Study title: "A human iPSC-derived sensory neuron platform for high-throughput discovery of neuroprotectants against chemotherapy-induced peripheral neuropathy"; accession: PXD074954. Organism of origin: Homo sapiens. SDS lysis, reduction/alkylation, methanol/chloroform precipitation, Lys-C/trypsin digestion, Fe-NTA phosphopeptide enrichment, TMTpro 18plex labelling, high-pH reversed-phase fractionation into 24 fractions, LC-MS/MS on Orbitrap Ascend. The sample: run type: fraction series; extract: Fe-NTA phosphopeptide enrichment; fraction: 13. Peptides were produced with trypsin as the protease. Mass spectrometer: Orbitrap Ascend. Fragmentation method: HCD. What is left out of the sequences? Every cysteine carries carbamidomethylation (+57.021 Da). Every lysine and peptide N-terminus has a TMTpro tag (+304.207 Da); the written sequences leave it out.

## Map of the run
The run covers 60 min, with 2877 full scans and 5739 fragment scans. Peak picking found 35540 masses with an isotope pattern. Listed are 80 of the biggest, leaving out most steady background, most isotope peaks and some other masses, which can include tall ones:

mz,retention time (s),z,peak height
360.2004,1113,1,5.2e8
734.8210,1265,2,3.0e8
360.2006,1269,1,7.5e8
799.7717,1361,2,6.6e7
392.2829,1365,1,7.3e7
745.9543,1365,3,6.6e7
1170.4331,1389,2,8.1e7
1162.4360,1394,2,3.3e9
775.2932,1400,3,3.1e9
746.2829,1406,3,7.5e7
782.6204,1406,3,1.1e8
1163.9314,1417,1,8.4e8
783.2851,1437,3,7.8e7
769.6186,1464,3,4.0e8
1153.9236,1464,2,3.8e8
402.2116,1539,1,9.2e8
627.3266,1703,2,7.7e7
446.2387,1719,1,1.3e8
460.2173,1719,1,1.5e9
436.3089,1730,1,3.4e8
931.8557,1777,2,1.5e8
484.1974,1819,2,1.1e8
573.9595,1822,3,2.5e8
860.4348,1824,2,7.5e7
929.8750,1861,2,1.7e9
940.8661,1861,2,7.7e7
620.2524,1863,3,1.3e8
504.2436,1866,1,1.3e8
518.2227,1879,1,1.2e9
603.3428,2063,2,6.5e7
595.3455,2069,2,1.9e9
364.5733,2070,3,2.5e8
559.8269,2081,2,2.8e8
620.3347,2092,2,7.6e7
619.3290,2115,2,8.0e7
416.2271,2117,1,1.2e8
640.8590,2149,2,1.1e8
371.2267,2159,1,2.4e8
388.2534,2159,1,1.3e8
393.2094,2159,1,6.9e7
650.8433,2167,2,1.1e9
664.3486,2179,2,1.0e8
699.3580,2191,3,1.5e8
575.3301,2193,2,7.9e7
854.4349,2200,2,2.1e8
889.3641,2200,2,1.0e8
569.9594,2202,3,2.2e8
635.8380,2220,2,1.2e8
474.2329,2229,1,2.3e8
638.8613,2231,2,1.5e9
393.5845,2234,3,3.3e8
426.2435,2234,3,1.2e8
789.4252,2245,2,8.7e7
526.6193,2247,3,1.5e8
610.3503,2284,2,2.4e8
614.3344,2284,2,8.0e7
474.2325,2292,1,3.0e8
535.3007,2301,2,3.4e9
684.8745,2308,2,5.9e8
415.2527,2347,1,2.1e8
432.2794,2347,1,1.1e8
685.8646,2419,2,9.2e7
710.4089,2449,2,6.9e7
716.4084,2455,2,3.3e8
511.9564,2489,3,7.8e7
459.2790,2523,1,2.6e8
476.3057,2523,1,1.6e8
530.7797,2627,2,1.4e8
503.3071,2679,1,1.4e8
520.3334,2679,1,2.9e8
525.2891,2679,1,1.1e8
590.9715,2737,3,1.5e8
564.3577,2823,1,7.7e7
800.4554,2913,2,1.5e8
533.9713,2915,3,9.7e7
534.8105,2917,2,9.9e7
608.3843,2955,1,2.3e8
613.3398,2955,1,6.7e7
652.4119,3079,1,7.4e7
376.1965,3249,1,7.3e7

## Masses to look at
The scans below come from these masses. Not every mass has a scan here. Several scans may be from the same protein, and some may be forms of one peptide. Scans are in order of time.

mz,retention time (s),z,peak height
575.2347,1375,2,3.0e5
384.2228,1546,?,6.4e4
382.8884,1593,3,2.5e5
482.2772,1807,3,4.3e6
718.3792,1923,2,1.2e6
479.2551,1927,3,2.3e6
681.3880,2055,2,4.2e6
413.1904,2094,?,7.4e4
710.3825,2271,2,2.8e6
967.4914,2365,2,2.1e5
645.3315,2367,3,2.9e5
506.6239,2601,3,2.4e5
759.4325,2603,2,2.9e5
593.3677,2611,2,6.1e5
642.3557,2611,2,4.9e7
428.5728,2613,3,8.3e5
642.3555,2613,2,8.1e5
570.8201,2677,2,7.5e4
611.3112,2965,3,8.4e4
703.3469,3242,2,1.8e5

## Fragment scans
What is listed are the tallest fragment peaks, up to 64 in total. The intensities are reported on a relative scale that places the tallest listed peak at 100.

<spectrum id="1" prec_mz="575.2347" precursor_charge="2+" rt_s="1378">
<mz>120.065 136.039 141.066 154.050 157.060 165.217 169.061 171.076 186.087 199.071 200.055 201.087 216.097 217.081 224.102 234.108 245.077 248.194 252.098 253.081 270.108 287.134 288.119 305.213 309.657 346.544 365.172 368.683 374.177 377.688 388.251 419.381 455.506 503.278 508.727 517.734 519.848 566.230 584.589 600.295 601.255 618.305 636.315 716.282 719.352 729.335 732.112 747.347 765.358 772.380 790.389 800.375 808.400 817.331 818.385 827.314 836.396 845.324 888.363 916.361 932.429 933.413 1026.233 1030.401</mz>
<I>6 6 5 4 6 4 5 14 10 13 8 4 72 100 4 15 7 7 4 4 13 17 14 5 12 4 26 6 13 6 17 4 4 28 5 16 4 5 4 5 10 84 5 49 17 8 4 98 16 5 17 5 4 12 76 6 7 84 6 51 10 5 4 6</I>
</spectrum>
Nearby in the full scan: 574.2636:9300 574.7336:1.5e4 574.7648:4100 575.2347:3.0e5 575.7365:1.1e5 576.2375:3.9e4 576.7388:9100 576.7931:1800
What it could be: {"T[+79.9663]DDEANT": "very strong"}
Assignments: 120.065: y1; 186.087: internal AN; 201.087: internal EA; 216.097: y2-H2O; 217.081: y2-NH3; 234.108: y2; 245.077: internal DE; 287.134: y3-H2O; 288.119: y3-NH3; 305.213: whole tag; 503.278: b2-H3PO4; 566.230: p-H2O^2; 601.255: b2; 618.305: b3-H3PO4; 716.282: b3; 747.347: b4-H3PO4; 817.331: a4; 818.385: b5-H3PO4; 827.314: b4-H2O; 845.324: b4; 888.363: a5; 916.361: b5; 932.429: b6-H3PO4; 1030.401: b6

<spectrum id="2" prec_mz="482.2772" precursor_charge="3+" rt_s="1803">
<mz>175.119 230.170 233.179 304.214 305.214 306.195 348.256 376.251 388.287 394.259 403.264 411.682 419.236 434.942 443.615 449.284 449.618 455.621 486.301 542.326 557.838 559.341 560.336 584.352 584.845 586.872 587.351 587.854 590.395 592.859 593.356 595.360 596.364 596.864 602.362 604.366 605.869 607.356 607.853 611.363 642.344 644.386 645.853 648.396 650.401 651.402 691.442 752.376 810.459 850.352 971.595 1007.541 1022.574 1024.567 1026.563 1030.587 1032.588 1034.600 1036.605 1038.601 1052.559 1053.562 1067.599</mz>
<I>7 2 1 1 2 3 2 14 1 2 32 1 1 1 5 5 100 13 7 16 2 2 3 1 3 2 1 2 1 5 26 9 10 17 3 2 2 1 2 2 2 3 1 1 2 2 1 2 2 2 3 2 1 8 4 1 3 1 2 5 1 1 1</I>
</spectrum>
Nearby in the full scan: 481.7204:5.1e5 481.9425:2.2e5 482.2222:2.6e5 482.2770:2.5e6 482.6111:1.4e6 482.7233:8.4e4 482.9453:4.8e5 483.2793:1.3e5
What it could be: {"APS[+79.9663]PTKR": "weak"}
Assignments: 175.119: y1; 304.214: y2^2; 305.214: whole tag; 348.256: a1; 376.251: b1; 394.259: y4-H2O^2; 403.264: y4^2; 449.618: p-H3PO4^3; 486.301: y6-H3PO4^2; 542.326: b3-H3PO4; 586.872: b6-H3PO4^2; 590.395: y2-NH3; 691.442: y3-NH3; 971.595: y6-H3PO4; 1052.559: y6-NH3; 1053.562: y6-NH3 M+1

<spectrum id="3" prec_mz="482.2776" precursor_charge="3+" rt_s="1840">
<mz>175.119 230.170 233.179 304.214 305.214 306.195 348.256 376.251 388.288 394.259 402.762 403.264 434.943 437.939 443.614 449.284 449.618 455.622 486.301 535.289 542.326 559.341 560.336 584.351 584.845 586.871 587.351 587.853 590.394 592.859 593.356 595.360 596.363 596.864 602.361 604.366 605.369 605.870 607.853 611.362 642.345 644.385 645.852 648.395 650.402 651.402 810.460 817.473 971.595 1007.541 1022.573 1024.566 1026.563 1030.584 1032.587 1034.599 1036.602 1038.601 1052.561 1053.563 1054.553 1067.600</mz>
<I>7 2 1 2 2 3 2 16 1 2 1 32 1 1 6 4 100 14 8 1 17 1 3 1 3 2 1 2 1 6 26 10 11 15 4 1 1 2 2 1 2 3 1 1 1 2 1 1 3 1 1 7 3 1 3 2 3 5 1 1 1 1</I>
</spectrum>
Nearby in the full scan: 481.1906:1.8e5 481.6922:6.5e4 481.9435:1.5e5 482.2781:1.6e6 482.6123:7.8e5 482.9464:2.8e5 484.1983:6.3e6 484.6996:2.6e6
What it could be: {"APS[+79.9663]PTKR": "weak", "APSPT[+79.9663]KR": "very weak"}
The fragments leave the site open.
Assignments for the leading candidate: 175.119: y1; 304.214: y2^2; 305.214: whole tag; 348.256: a1; 376.251: b1; 394.259: y4-H2O^2; 403.264: y4^2; 449.618: p-H3PO4^3; 486.301: y6-H3PO4^2; 535.289: y6^2; 542.326: b3-H3PO4; 586.871: b6-H3PO4^2; 590.394: y2-NH3; 971.595: y6-H3PO4

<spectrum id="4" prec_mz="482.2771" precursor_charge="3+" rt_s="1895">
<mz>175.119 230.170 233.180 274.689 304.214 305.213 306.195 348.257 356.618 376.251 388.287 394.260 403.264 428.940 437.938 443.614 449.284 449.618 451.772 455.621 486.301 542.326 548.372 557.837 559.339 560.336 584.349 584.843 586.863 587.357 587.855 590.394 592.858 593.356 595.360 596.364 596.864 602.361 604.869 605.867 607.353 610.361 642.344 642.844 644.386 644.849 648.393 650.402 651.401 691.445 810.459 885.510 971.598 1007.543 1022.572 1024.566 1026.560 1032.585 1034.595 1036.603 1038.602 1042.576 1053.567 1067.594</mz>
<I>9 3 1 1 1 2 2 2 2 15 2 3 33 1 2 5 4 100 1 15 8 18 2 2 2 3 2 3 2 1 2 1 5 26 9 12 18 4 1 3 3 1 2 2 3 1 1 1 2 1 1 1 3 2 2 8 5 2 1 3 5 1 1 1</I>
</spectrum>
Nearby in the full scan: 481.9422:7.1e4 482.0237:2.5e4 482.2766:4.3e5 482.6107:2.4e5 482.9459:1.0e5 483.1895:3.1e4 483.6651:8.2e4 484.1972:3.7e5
What it could be: {"APS[+79.9663]PTKR": "weak"}
Assignments: 175.119: y1; 304.214: y2^2; 305.213: whole tag; 348.257: a1; 376.251: b1; 394.260: y4-H2O^2; 403.264: y4^2; 449.618: p-H3PO4^3; 486.301: y6-H3PO4^2; 542.326: b3-H3PO4; 586.863: b6-H3PO4^2; 590.394: y2-NH3; 691.445: y3-NH3; 971.598: y6-H3PO4

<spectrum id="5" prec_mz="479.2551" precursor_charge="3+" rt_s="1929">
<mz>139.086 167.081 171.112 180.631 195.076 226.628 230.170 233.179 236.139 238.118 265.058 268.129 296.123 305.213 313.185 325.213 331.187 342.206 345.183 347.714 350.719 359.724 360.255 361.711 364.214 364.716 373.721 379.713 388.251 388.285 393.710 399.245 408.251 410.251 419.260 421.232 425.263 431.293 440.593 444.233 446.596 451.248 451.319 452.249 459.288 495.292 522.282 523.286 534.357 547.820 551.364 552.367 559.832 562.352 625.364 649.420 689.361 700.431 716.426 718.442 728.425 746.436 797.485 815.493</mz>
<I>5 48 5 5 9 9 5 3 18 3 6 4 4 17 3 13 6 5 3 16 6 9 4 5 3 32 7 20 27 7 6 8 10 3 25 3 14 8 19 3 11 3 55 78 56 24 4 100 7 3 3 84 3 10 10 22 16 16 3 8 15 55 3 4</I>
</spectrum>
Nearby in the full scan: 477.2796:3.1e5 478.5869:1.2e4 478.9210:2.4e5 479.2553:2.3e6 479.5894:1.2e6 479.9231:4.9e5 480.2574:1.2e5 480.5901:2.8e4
What it could be: {"M[+15.9949]APS[+79.9663]PTK": "very strong"}
Assignments: 265.058: internal PS[+79.9663]; 305.213: whole tag; 325.213: y3^2; 359.724: y4-H3PO4^2; 408.251: y5-H3PO4^2; 446.596: p-H3PO4^3; 451.319: y1; 452.249: b1; 459.288: b2-CH4SO; 495.292: a2; 523.286: b2; 534.357: y2-H2O; 552.367: y2; 649.420: y3; 689.361: b4-H3PO4; 718.442: y4-H3PO4; 815.493: y5-H3PO4

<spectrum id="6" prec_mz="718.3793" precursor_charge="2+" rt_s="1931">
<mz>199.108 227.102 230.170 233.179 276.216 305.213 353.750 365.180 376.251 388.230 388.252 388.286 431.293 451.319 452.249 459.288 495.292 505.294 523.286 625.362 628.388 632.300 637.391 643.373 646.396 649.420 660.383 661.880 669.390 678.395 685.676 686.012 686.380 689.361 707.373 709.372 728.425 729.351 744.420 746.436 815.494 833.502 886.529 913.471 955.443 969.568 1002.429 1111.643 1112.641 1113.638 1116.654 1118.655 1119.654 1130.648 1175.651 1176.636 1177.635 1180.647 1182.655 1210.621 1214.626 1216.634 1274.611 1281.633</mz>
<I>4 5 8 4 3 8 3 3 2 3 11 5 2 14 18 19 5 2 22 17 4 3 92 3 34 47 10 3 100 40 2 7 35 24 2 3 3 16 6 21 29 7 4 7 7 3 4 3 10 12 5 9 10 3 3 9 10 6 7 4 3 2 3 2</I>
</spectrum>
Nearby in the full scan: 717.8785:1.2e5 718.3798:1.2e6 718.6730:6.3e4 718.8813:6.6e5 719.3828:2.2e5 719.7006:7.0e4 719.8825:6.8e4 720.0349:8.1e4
Same neutral mass as scan 5, at another charge and at about the same time. The peaks in common include that scan's b1, b2, y1 and y3.
What it could be: {"M[+15.9949]APS[+79.9663]PTK": "strong"}
Assignments: 305.213: whole tag; 451.319: y1; 452.249: b1; 459.288: b2-CH4SO; 495.292: a2; 523.286: b2; 649.420: y3; 669.390: p-H3PO4^2; 686.380: p-CH4SO^2; 689.361: b4-H3PO4; 709.372: p-H2O^2; 815.494: y5-H3PO4; 886.529: y6-H3PO4; 913.471: y5

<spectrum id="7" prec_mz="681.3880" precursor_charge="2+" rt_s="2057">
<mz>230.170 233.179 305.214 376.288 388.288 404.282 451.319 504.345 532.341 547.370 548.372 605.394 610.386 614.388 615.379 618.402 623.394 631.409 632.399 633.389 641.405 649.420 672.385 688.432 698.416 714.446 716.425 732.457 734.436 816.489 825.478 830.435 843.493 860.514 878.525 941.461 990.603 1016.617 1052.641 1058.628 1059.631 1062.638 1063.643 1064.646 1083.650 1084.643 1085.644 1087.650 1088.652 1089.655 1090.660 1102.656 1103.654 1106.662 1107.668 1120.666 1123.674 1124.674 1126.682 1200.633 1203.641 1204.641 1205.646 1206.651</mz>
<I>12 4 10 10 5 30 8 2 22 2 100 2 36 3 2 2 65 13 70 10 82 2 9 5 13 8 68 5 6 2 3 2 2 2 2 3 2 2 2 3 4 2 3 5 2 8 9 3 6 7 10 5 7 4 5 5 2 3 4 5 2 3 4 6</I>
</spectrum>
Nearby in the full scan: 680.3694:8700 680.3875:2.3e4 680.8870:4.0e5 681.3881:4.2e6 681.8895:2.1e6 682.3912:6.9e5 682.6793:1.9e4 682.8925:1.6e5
What it could be: no reliable match

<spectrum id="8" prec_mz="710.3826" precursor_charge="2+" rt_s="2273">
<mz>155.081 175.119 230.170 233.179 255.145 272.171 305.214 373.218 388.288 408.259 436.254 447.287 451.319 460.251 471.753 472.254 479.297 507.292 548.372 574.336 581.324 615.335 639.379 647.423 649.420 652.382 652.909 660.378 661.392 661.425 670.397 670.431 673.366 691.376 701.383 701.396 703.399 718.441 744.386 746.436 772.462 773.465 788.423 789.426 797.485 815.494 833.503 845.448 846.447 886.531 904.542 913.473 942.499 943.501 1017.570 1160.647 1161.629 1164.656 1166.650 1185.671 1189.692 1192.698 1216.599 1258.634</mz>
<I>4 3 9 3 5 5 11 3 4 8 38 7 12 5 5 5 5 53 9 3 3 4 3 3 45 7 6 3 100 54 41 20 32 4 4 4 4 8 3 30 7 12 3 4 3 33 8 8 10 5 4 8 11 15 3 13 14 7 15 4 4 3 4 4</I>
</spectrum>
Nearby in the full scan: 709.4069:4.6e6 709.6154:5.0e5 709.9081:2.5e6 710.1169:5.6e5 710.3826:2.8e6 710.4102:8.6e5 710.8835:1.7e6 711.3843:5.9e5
Compared with scan 5, the neutral mass is about 15.99 Da lighter. The peaks in common include that scan's y1 and y3. Shifted by that mass: that scan's b1 to 436.254, b2 to 507.292.
What it could be: {"MAPS[+79.9663]PTK": "strong"}
Assignments: 305.214: whole tag; 408.259: a1; 436.254: b1; 451.319: y1; 479.297: a2; 507.292: b2; 649.420: y3; 661.392: p-H3PO4^2; 673.366: b4-H3PO4; 701.383: p-H2O^2; 718.441: y4-H3PO4; 815.494: y5-H3PO4; 886.531: y6-H3PO4; 913.473: y5

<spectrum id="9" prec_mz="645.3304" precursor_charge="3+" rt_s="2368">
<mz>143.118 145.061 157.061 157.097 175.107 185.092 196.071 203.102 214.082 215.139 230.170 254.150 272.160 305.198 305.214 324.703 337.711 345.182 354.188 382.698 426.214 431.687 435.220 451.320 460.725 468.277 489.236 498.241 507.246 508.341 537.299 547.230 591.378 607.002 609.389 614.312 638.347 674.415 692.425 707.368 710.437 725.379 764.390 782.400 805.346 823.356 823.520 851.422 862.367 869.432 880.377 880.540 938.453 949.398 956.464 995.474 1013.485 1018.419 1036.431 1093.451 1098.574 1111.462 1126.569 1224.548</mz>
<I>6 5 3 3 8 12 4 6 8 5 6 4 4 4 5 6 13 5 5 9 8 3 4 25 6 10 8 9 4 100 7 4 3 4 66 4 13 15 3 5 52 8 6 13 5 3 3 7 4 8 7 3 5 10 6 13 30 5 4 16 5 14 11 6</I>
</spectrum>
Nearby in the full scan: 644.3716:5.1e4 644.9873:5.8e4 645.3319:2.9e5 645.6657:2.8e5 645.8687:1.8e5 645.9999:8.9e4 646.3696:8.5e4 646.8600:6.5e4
What it could be: {"YS[+79.9663]TSGSSGLTTGK": "strong", "YST[+79.9663]SGSSGLTTGK": "very weak"}
The fragments leave the site open.
Assignments for the leading candidate: 145.061: internal SG; 175.107: internal TT-CO; 185.092: internal TT-H2O; 203.102: internal TT; 215.139: internal LT; 254.150: internal GLT-H2O; 272.160: internal GLT; 305.198: y3^2; 305.214: whole tag; 451.320: y1; 468.277: b1; 508.341: y2; 537.299: b2-H3PO4; 591.378: y3-H2O; 609.389: y3; 638.347: b3-H3PO4; 692.425: y4-H2O; 710.437: y4; 725.379: b4-H3PO4; 782.400: b5-H3PO4; 805.346: b4-H2O; 823.356: b4; 823.520: y5; 862.367: b5-H2O; 869.432: b6-H3PO4; 880.377: b5; 880.540: y6; 949.398: b6-H2O; 956.464: b7-H3PO4; 1013.485: b8-H3PO4; 1036.431: b7-H2O; 1093.451: b8-H2O; 1111.462: b8; 1126.569: b9-H3PO4; 1224.548: b9

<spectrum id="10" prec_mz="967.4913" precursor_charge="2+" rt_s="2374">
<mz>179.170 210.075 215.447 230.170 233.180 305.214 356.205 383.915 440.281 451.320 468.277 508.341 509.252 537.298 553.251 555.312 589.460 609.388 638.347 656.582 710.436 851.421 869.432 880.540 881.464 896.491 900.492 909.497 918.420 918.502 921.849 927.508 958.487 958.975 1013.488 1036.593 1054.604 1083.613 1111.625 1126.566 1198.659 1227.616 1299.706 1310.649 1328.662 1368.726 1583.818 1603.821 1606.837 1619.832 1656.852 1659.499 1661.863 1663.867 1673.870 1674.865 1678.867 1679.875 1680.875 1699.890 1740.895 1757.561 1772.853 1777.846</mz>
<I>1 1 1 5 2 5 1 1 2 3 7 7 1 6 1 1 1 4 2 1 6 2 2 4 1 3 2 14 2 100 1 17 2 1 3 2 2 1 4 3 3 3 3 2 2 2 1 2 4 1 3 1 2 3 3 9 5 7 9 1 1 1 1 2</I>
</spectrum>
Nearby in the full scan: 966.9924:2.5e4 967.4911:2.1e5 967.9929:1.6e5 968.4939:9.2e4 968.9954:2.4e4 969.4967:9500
The same neutral mass as scan 9, in a different charge state and at about the same time. The peaks in common include scan 9's b1, y1, y2, y3, y4 and y6.
What it could be: {"YS[+79.9663]TSGSSGLTTGK": "strong", "YST[+79.9663]SGSSGLTTGK": "very weak"}
The fragments leave the site open.
Assignments for the leading candidate: 305.214: whole tag; 440.281: a1; 451.320: y1; 468.277: b1; 508.341: y2; 537.298: b2-H3PO4; 609.388: y3; 638.347: b3-H3PO4; 710.436: y4; 869.432: b6-H3PO4; 880.540: y6; 918.502: p-H3PO4^2; 958.487: p-H2O^2; 958.975: p-NH3^2; 1013.488: b8-H3PO4; 1036.593: y8-H2O; 1054.604: y8; 1111.625: y9; 1126.566: b9-H3PO4; 1198.659: y10; 1227.616: b10-H3PO4; 1299.706: y11; 1328.662: b11-H3PO4; 1368.726: y12-H3PO4

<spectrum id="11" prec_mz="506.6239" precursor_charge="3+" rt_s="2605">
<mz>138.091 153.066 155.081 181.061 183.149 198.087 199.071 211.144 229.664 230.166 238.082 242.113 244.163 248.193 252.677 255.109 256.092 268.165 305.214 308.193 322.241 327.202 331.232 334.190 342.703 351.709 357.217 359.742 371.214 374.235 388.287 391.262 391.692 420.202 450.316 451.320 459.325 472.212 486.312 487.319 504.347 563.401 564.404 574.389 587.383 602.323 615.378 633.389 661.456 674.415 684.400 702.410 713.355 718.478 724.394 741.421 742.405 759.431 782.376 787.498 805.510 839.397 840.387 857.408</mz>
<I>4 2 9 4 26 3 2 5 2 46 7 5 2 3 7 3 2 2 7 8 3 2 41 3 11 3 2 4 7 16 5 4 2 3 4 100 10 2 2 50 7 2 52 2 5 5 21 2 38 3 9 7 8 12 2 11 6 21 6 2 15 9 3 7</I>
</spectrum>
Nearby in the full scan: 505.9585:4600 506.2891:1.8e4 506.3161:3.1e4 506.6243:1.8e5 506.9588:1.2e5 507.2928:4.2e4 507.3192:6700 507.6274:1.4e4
What it could be: {"S[+79.9663]IQSGPLK": "very strong"}
Assignments: 155.081: internal GP; 183.149: internal PL-CO; 211.144: internal PL; 242.113: internal SGP; 268.165: internal GPL; 305.214: whole tag; 331.232: y3^2; 359.742: y4^2; 451.320: y1; 472.212: b1; 487.319: b2-H3PO4; 564.404: y2; 615.378: b3-H3PO4; 661.456: y3; 702.410: b4-H3PO4; 713.355: b3; 718.478: y4; 759.431: b5-H3PO4; 782.376: b4-H2O; 787.498: y5-H2O; 805.510: y5; 839.397: b5-H2O; 840.387: b5-NH3; 857.408: b5

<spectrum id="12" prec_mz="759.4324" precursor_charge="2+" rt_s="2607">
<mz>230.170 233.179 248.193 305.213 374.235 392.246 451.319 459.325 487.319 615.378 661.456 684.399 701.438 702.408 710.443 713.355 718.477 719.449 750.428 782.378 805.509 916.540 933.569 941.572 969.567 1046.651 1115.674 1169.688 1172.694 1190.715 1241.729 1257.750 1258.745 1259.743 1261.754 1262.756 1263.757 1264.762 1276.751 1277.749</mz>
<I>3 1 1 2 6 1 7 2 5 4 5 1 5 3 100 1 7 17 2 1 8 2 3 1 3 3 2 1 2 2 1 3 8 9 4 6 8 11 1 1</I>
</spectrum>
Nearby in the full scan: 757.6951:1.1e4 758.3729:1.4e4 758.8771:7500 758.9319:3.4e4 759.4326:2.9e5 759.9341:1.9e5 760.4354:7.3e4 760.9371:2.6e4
The same neutral mass as scan 11, at another charge and at about the same time. Shared peaks include that scan's b3, y1, y3, y4 and y5.
What it could be: {"S[+79.9663]IQSGPLK": "very strong"}
Assignments: 305.213: whole tag; 451.319: y1; 487.319: b2-H3PO4; 615.378: b3-H3PO4; 661.456: y3; 702.408: b4-H3PO4; 710.443: p-H3PO4^2; 713.355: b3; 718.477: y4; 750.428: p-H2O^2; 782.378: b4-H2O; 805.509: y5; 916.540: y6-NH3; 933.569: y6; 969.567: b7-H3PO4; 1046.651: y7

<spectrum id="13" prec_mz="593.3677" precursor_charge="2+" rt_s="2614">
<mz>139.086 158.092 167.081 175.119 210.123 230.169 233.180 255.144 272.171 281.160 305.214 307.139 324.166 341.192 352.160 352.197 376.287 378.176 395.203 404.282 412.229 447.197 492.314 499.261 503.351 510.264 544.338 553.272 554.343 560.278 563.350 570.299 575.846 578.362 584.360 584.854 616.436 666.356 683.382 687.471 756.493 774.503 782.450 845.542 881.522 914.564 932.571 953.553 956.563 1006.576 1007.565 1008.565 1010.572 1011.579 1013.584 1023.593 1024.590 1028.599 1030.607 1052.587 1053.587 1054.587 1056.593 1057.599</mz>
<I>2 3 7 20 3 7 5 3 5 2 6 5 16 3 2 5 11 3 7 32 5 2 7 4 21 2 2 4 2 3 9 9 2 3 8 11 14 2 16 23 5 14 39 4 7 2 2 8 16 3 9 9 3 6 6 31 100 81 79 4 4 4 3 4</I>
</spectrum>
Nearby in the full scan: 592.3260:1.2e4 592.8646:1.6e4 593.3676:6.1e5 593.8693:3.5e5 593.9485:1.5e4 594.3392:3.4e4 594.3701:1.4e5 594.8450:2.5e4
What it could be: {"VVLASAS[-18.0106]PR": "strong"}
Assignments: 158.092: y1-NH3; 175.119: y1; 255.144: y2-NH3; 272.171: y2; 305.214: whole tag; 324.166: y3-NH3; 341.192: y3; 376.287: a1; 395.203: y4-NH3; 404.282: b1; 412.229: y4; 499.261: y5; 503.351: b2; 553.272: y6-NH3; 570.299: y6; 584.360: p-H2O^2; 584.854: p-NH3^2; 616.436: b3; 666.356: y7-NH3; 683.382: y7; 687.471: b4; 756.493: b5-H2O; 774.503: b5; 782.450: y8; 845.542: b6; 914.564: b7

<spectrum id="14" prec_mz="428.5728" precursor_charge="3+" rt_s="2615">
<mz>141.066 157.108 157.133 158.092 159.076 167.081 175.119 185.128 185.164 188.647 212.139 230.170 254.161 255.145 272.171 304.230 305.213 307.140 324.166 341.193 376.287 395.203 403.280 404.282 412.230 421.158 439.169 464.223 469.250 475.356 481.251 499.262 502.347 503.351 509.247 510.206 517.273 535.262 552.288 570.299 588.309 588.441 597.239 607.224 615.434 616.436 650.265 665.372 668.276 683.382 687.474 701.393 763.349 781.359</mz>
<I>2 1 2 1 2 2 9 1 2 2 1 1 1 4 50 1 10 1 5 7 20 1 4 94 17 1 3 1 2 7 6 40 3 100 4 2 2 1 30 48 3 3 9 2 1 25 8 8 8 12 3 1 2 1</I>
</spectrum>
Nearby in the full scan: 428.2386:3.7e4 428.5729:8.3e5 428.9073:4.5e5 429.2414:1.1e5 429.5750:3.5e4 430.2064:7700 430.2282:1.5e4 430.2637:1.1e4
Against scan 13, the neutral mass is about 97.98 Da heavier. Recurring here: scan 13's b1, b2, b3, b4, y1 and y2. Shifted by that mass: scan 13's y3 to 439.169, y4 to 510.206, y5 to 597.239, y6 to 668.276, y7 to 781.359.
What it could be: {"VVLASAS[+79.9663]PR": "very strong"}
Assignments: 141.066: internal AS-H2O; 157.108: y1-H2O; 157.133: internal LA-CO; 158.092: y1-NH3; 159.076: internal AS; 175.119: y1; 185.128: internal LA; 254.161: y2-H2O; 255.145: y2-NH3; 272.171: y2; 305.213: whole tag; 341.193: y3-H3PO4; 376.287: a1; 404.282: b1; 412.230: y4-H3PO4; 421.158: y3-H2O; 439.169: y3; 475.356: a2; 499.262: y5-H3PO4; 503.351: b2; 510.206: y4; 570.299: y6-H3PO4; 588.441: a3; 597.239: y5; 616.436: b3; 650.265: y6-H2O; 668.276: y6; 683.382: y7-H3PO4; 687.474: b4; 763.349: y7-H2O; 781.359: y7

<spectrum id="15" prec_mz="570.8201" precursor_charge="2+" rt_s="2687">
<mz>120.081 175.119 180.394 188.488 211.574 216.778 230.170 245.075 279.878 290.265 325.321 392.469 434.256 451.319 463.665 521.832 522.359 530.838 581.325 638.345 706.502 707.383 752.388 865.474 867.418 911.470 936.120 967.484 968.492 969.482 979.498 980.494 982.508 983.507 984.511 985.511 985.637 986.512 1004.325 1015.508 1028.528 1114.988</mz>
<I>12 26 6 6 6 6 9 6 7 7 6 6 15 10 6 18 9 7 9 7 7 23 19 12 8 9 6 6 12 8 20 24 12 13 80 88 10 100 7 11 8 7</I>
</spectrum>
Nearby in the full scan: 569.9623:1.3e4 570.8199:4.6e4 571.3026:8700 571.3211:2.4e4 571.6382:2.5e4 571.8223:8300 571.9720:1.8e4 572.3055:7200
What it could be: {"EFGNLTR": "moderate"}
Assignments: 120.081: imm(F); 175.119: y1; 434.256: b1; 581.325: b2; 638.345: b3; 707.383: y6; 752.388: b4; 865.474: b5

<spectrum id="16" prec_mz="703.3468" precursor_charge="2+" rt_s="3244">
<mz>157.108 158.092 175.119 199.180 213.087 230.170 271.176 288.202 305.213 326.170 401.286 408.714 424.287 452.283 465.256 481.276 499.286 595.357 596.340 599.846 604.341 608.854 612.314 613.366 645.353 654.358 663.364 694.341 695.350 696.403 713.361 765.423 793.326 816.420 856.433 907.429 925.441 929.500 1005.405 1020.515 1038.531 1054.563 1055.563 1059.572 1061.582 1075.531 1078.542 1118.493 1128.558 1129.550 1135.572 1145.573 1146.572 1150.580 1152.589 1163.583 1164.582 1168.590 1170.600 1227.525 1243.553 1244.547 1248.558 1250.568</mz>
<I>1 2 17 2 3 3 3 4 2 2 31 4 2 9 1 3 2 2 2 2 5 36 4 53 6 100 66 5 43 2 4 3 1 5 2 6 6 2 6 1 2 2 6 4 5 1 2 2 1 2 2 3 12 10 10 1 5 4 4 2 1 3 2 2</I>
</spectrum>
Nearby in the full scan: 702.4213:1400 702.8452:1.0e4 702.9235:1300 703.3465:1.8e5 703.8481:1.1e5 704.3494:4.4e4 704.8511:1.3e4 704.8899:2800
What it could be: {"FCT[+79.9663]PDLLR": "very strong"}
Assignments: 157.108: y1-H2O; 158.092: y1-NH3; 175.119: y1; 213.087: internal PD; 271.176: y2-NH3; 288.202: y2; 305.213: whole tag; 326.170: internal PDL; 401.286: y3; 424.287: a1; 452.283: b1; 499.286: y4-NH3; 595.357: y5-H2O; 596.340: y5-NH3; 612.314: b2; 613.366: y5; 654.358: p-H3PO4^2; 694.341: p-H2O^2; 695.350: b3-H3PO4; 696.403: y6-H3PO4; 793.326: b3; 856.433: y7-H3PO4; 907.429: b5-H3PO4; 1005.405: b5; 1020.515: b6-H3PO4; 1118.493: b6

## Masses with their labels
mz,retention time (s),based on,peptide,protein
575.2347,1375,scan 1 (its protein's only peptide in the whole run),T[+79.9663]DDEANT,XPR1 (rests on one peptide)
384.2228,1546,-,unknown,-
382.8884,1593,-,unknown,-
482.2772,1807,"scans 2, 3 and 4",APS[+79.9663]PTKR (uncertain),"RNPS1 (or a close relative), if the peptide is right"
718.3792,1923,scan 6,M[+15.9949]APS[+79.9663]PTK,RNPS1 (or a close relative)
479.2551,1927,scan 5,M[+15.9949]APS[+79.9663]PTK,RNPS1 (or a close relative)
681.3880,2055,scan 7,unknown,-
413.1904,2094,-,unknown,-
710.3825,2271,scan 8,MAPS[+79.9663]PTK,RNPS1 (or a close relative)
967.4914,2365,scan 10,YS[+79.9663]TSGSSGLTTGK (site uncertain),IMMT
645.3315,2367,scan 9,YS[+79.9663]TSGSSGLTTGK (site uncertain),IMMT
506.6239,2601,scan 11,S[+79.9663]IQSGPLK,IMMT
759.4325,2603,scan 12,S[+79.9663]IQSGPLK,IMMT
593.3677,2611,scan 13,VVLASAS[-18.0106]PR,ASMTL
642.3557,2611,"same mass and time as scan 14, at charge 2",VVLASAS[+79.9663]PR,ASMTL
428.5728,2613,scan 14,VVLASAS[+79.9663]PR,ASMTL
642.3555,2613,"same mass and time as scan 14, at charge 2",VVLASAS[+79.9663]PR,ASMTL
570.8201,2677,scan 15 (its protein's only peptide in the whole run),EFGNLTR (uncertain),"UQCRQ, if the peptide is right (rests on one peptide)"
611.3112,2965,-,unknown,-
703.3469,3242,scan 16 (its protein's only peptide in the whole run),FCT[+79.9663]PDLLR,CFAP418 (rests on one peptide)

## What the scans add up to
- Scans 9, 10, 11 and 12: 2 peptides of MICOS complex subunit MIC60 (IMMT, Q16891). These scans cover residues 33-45 and 103-110 of its 758 residues.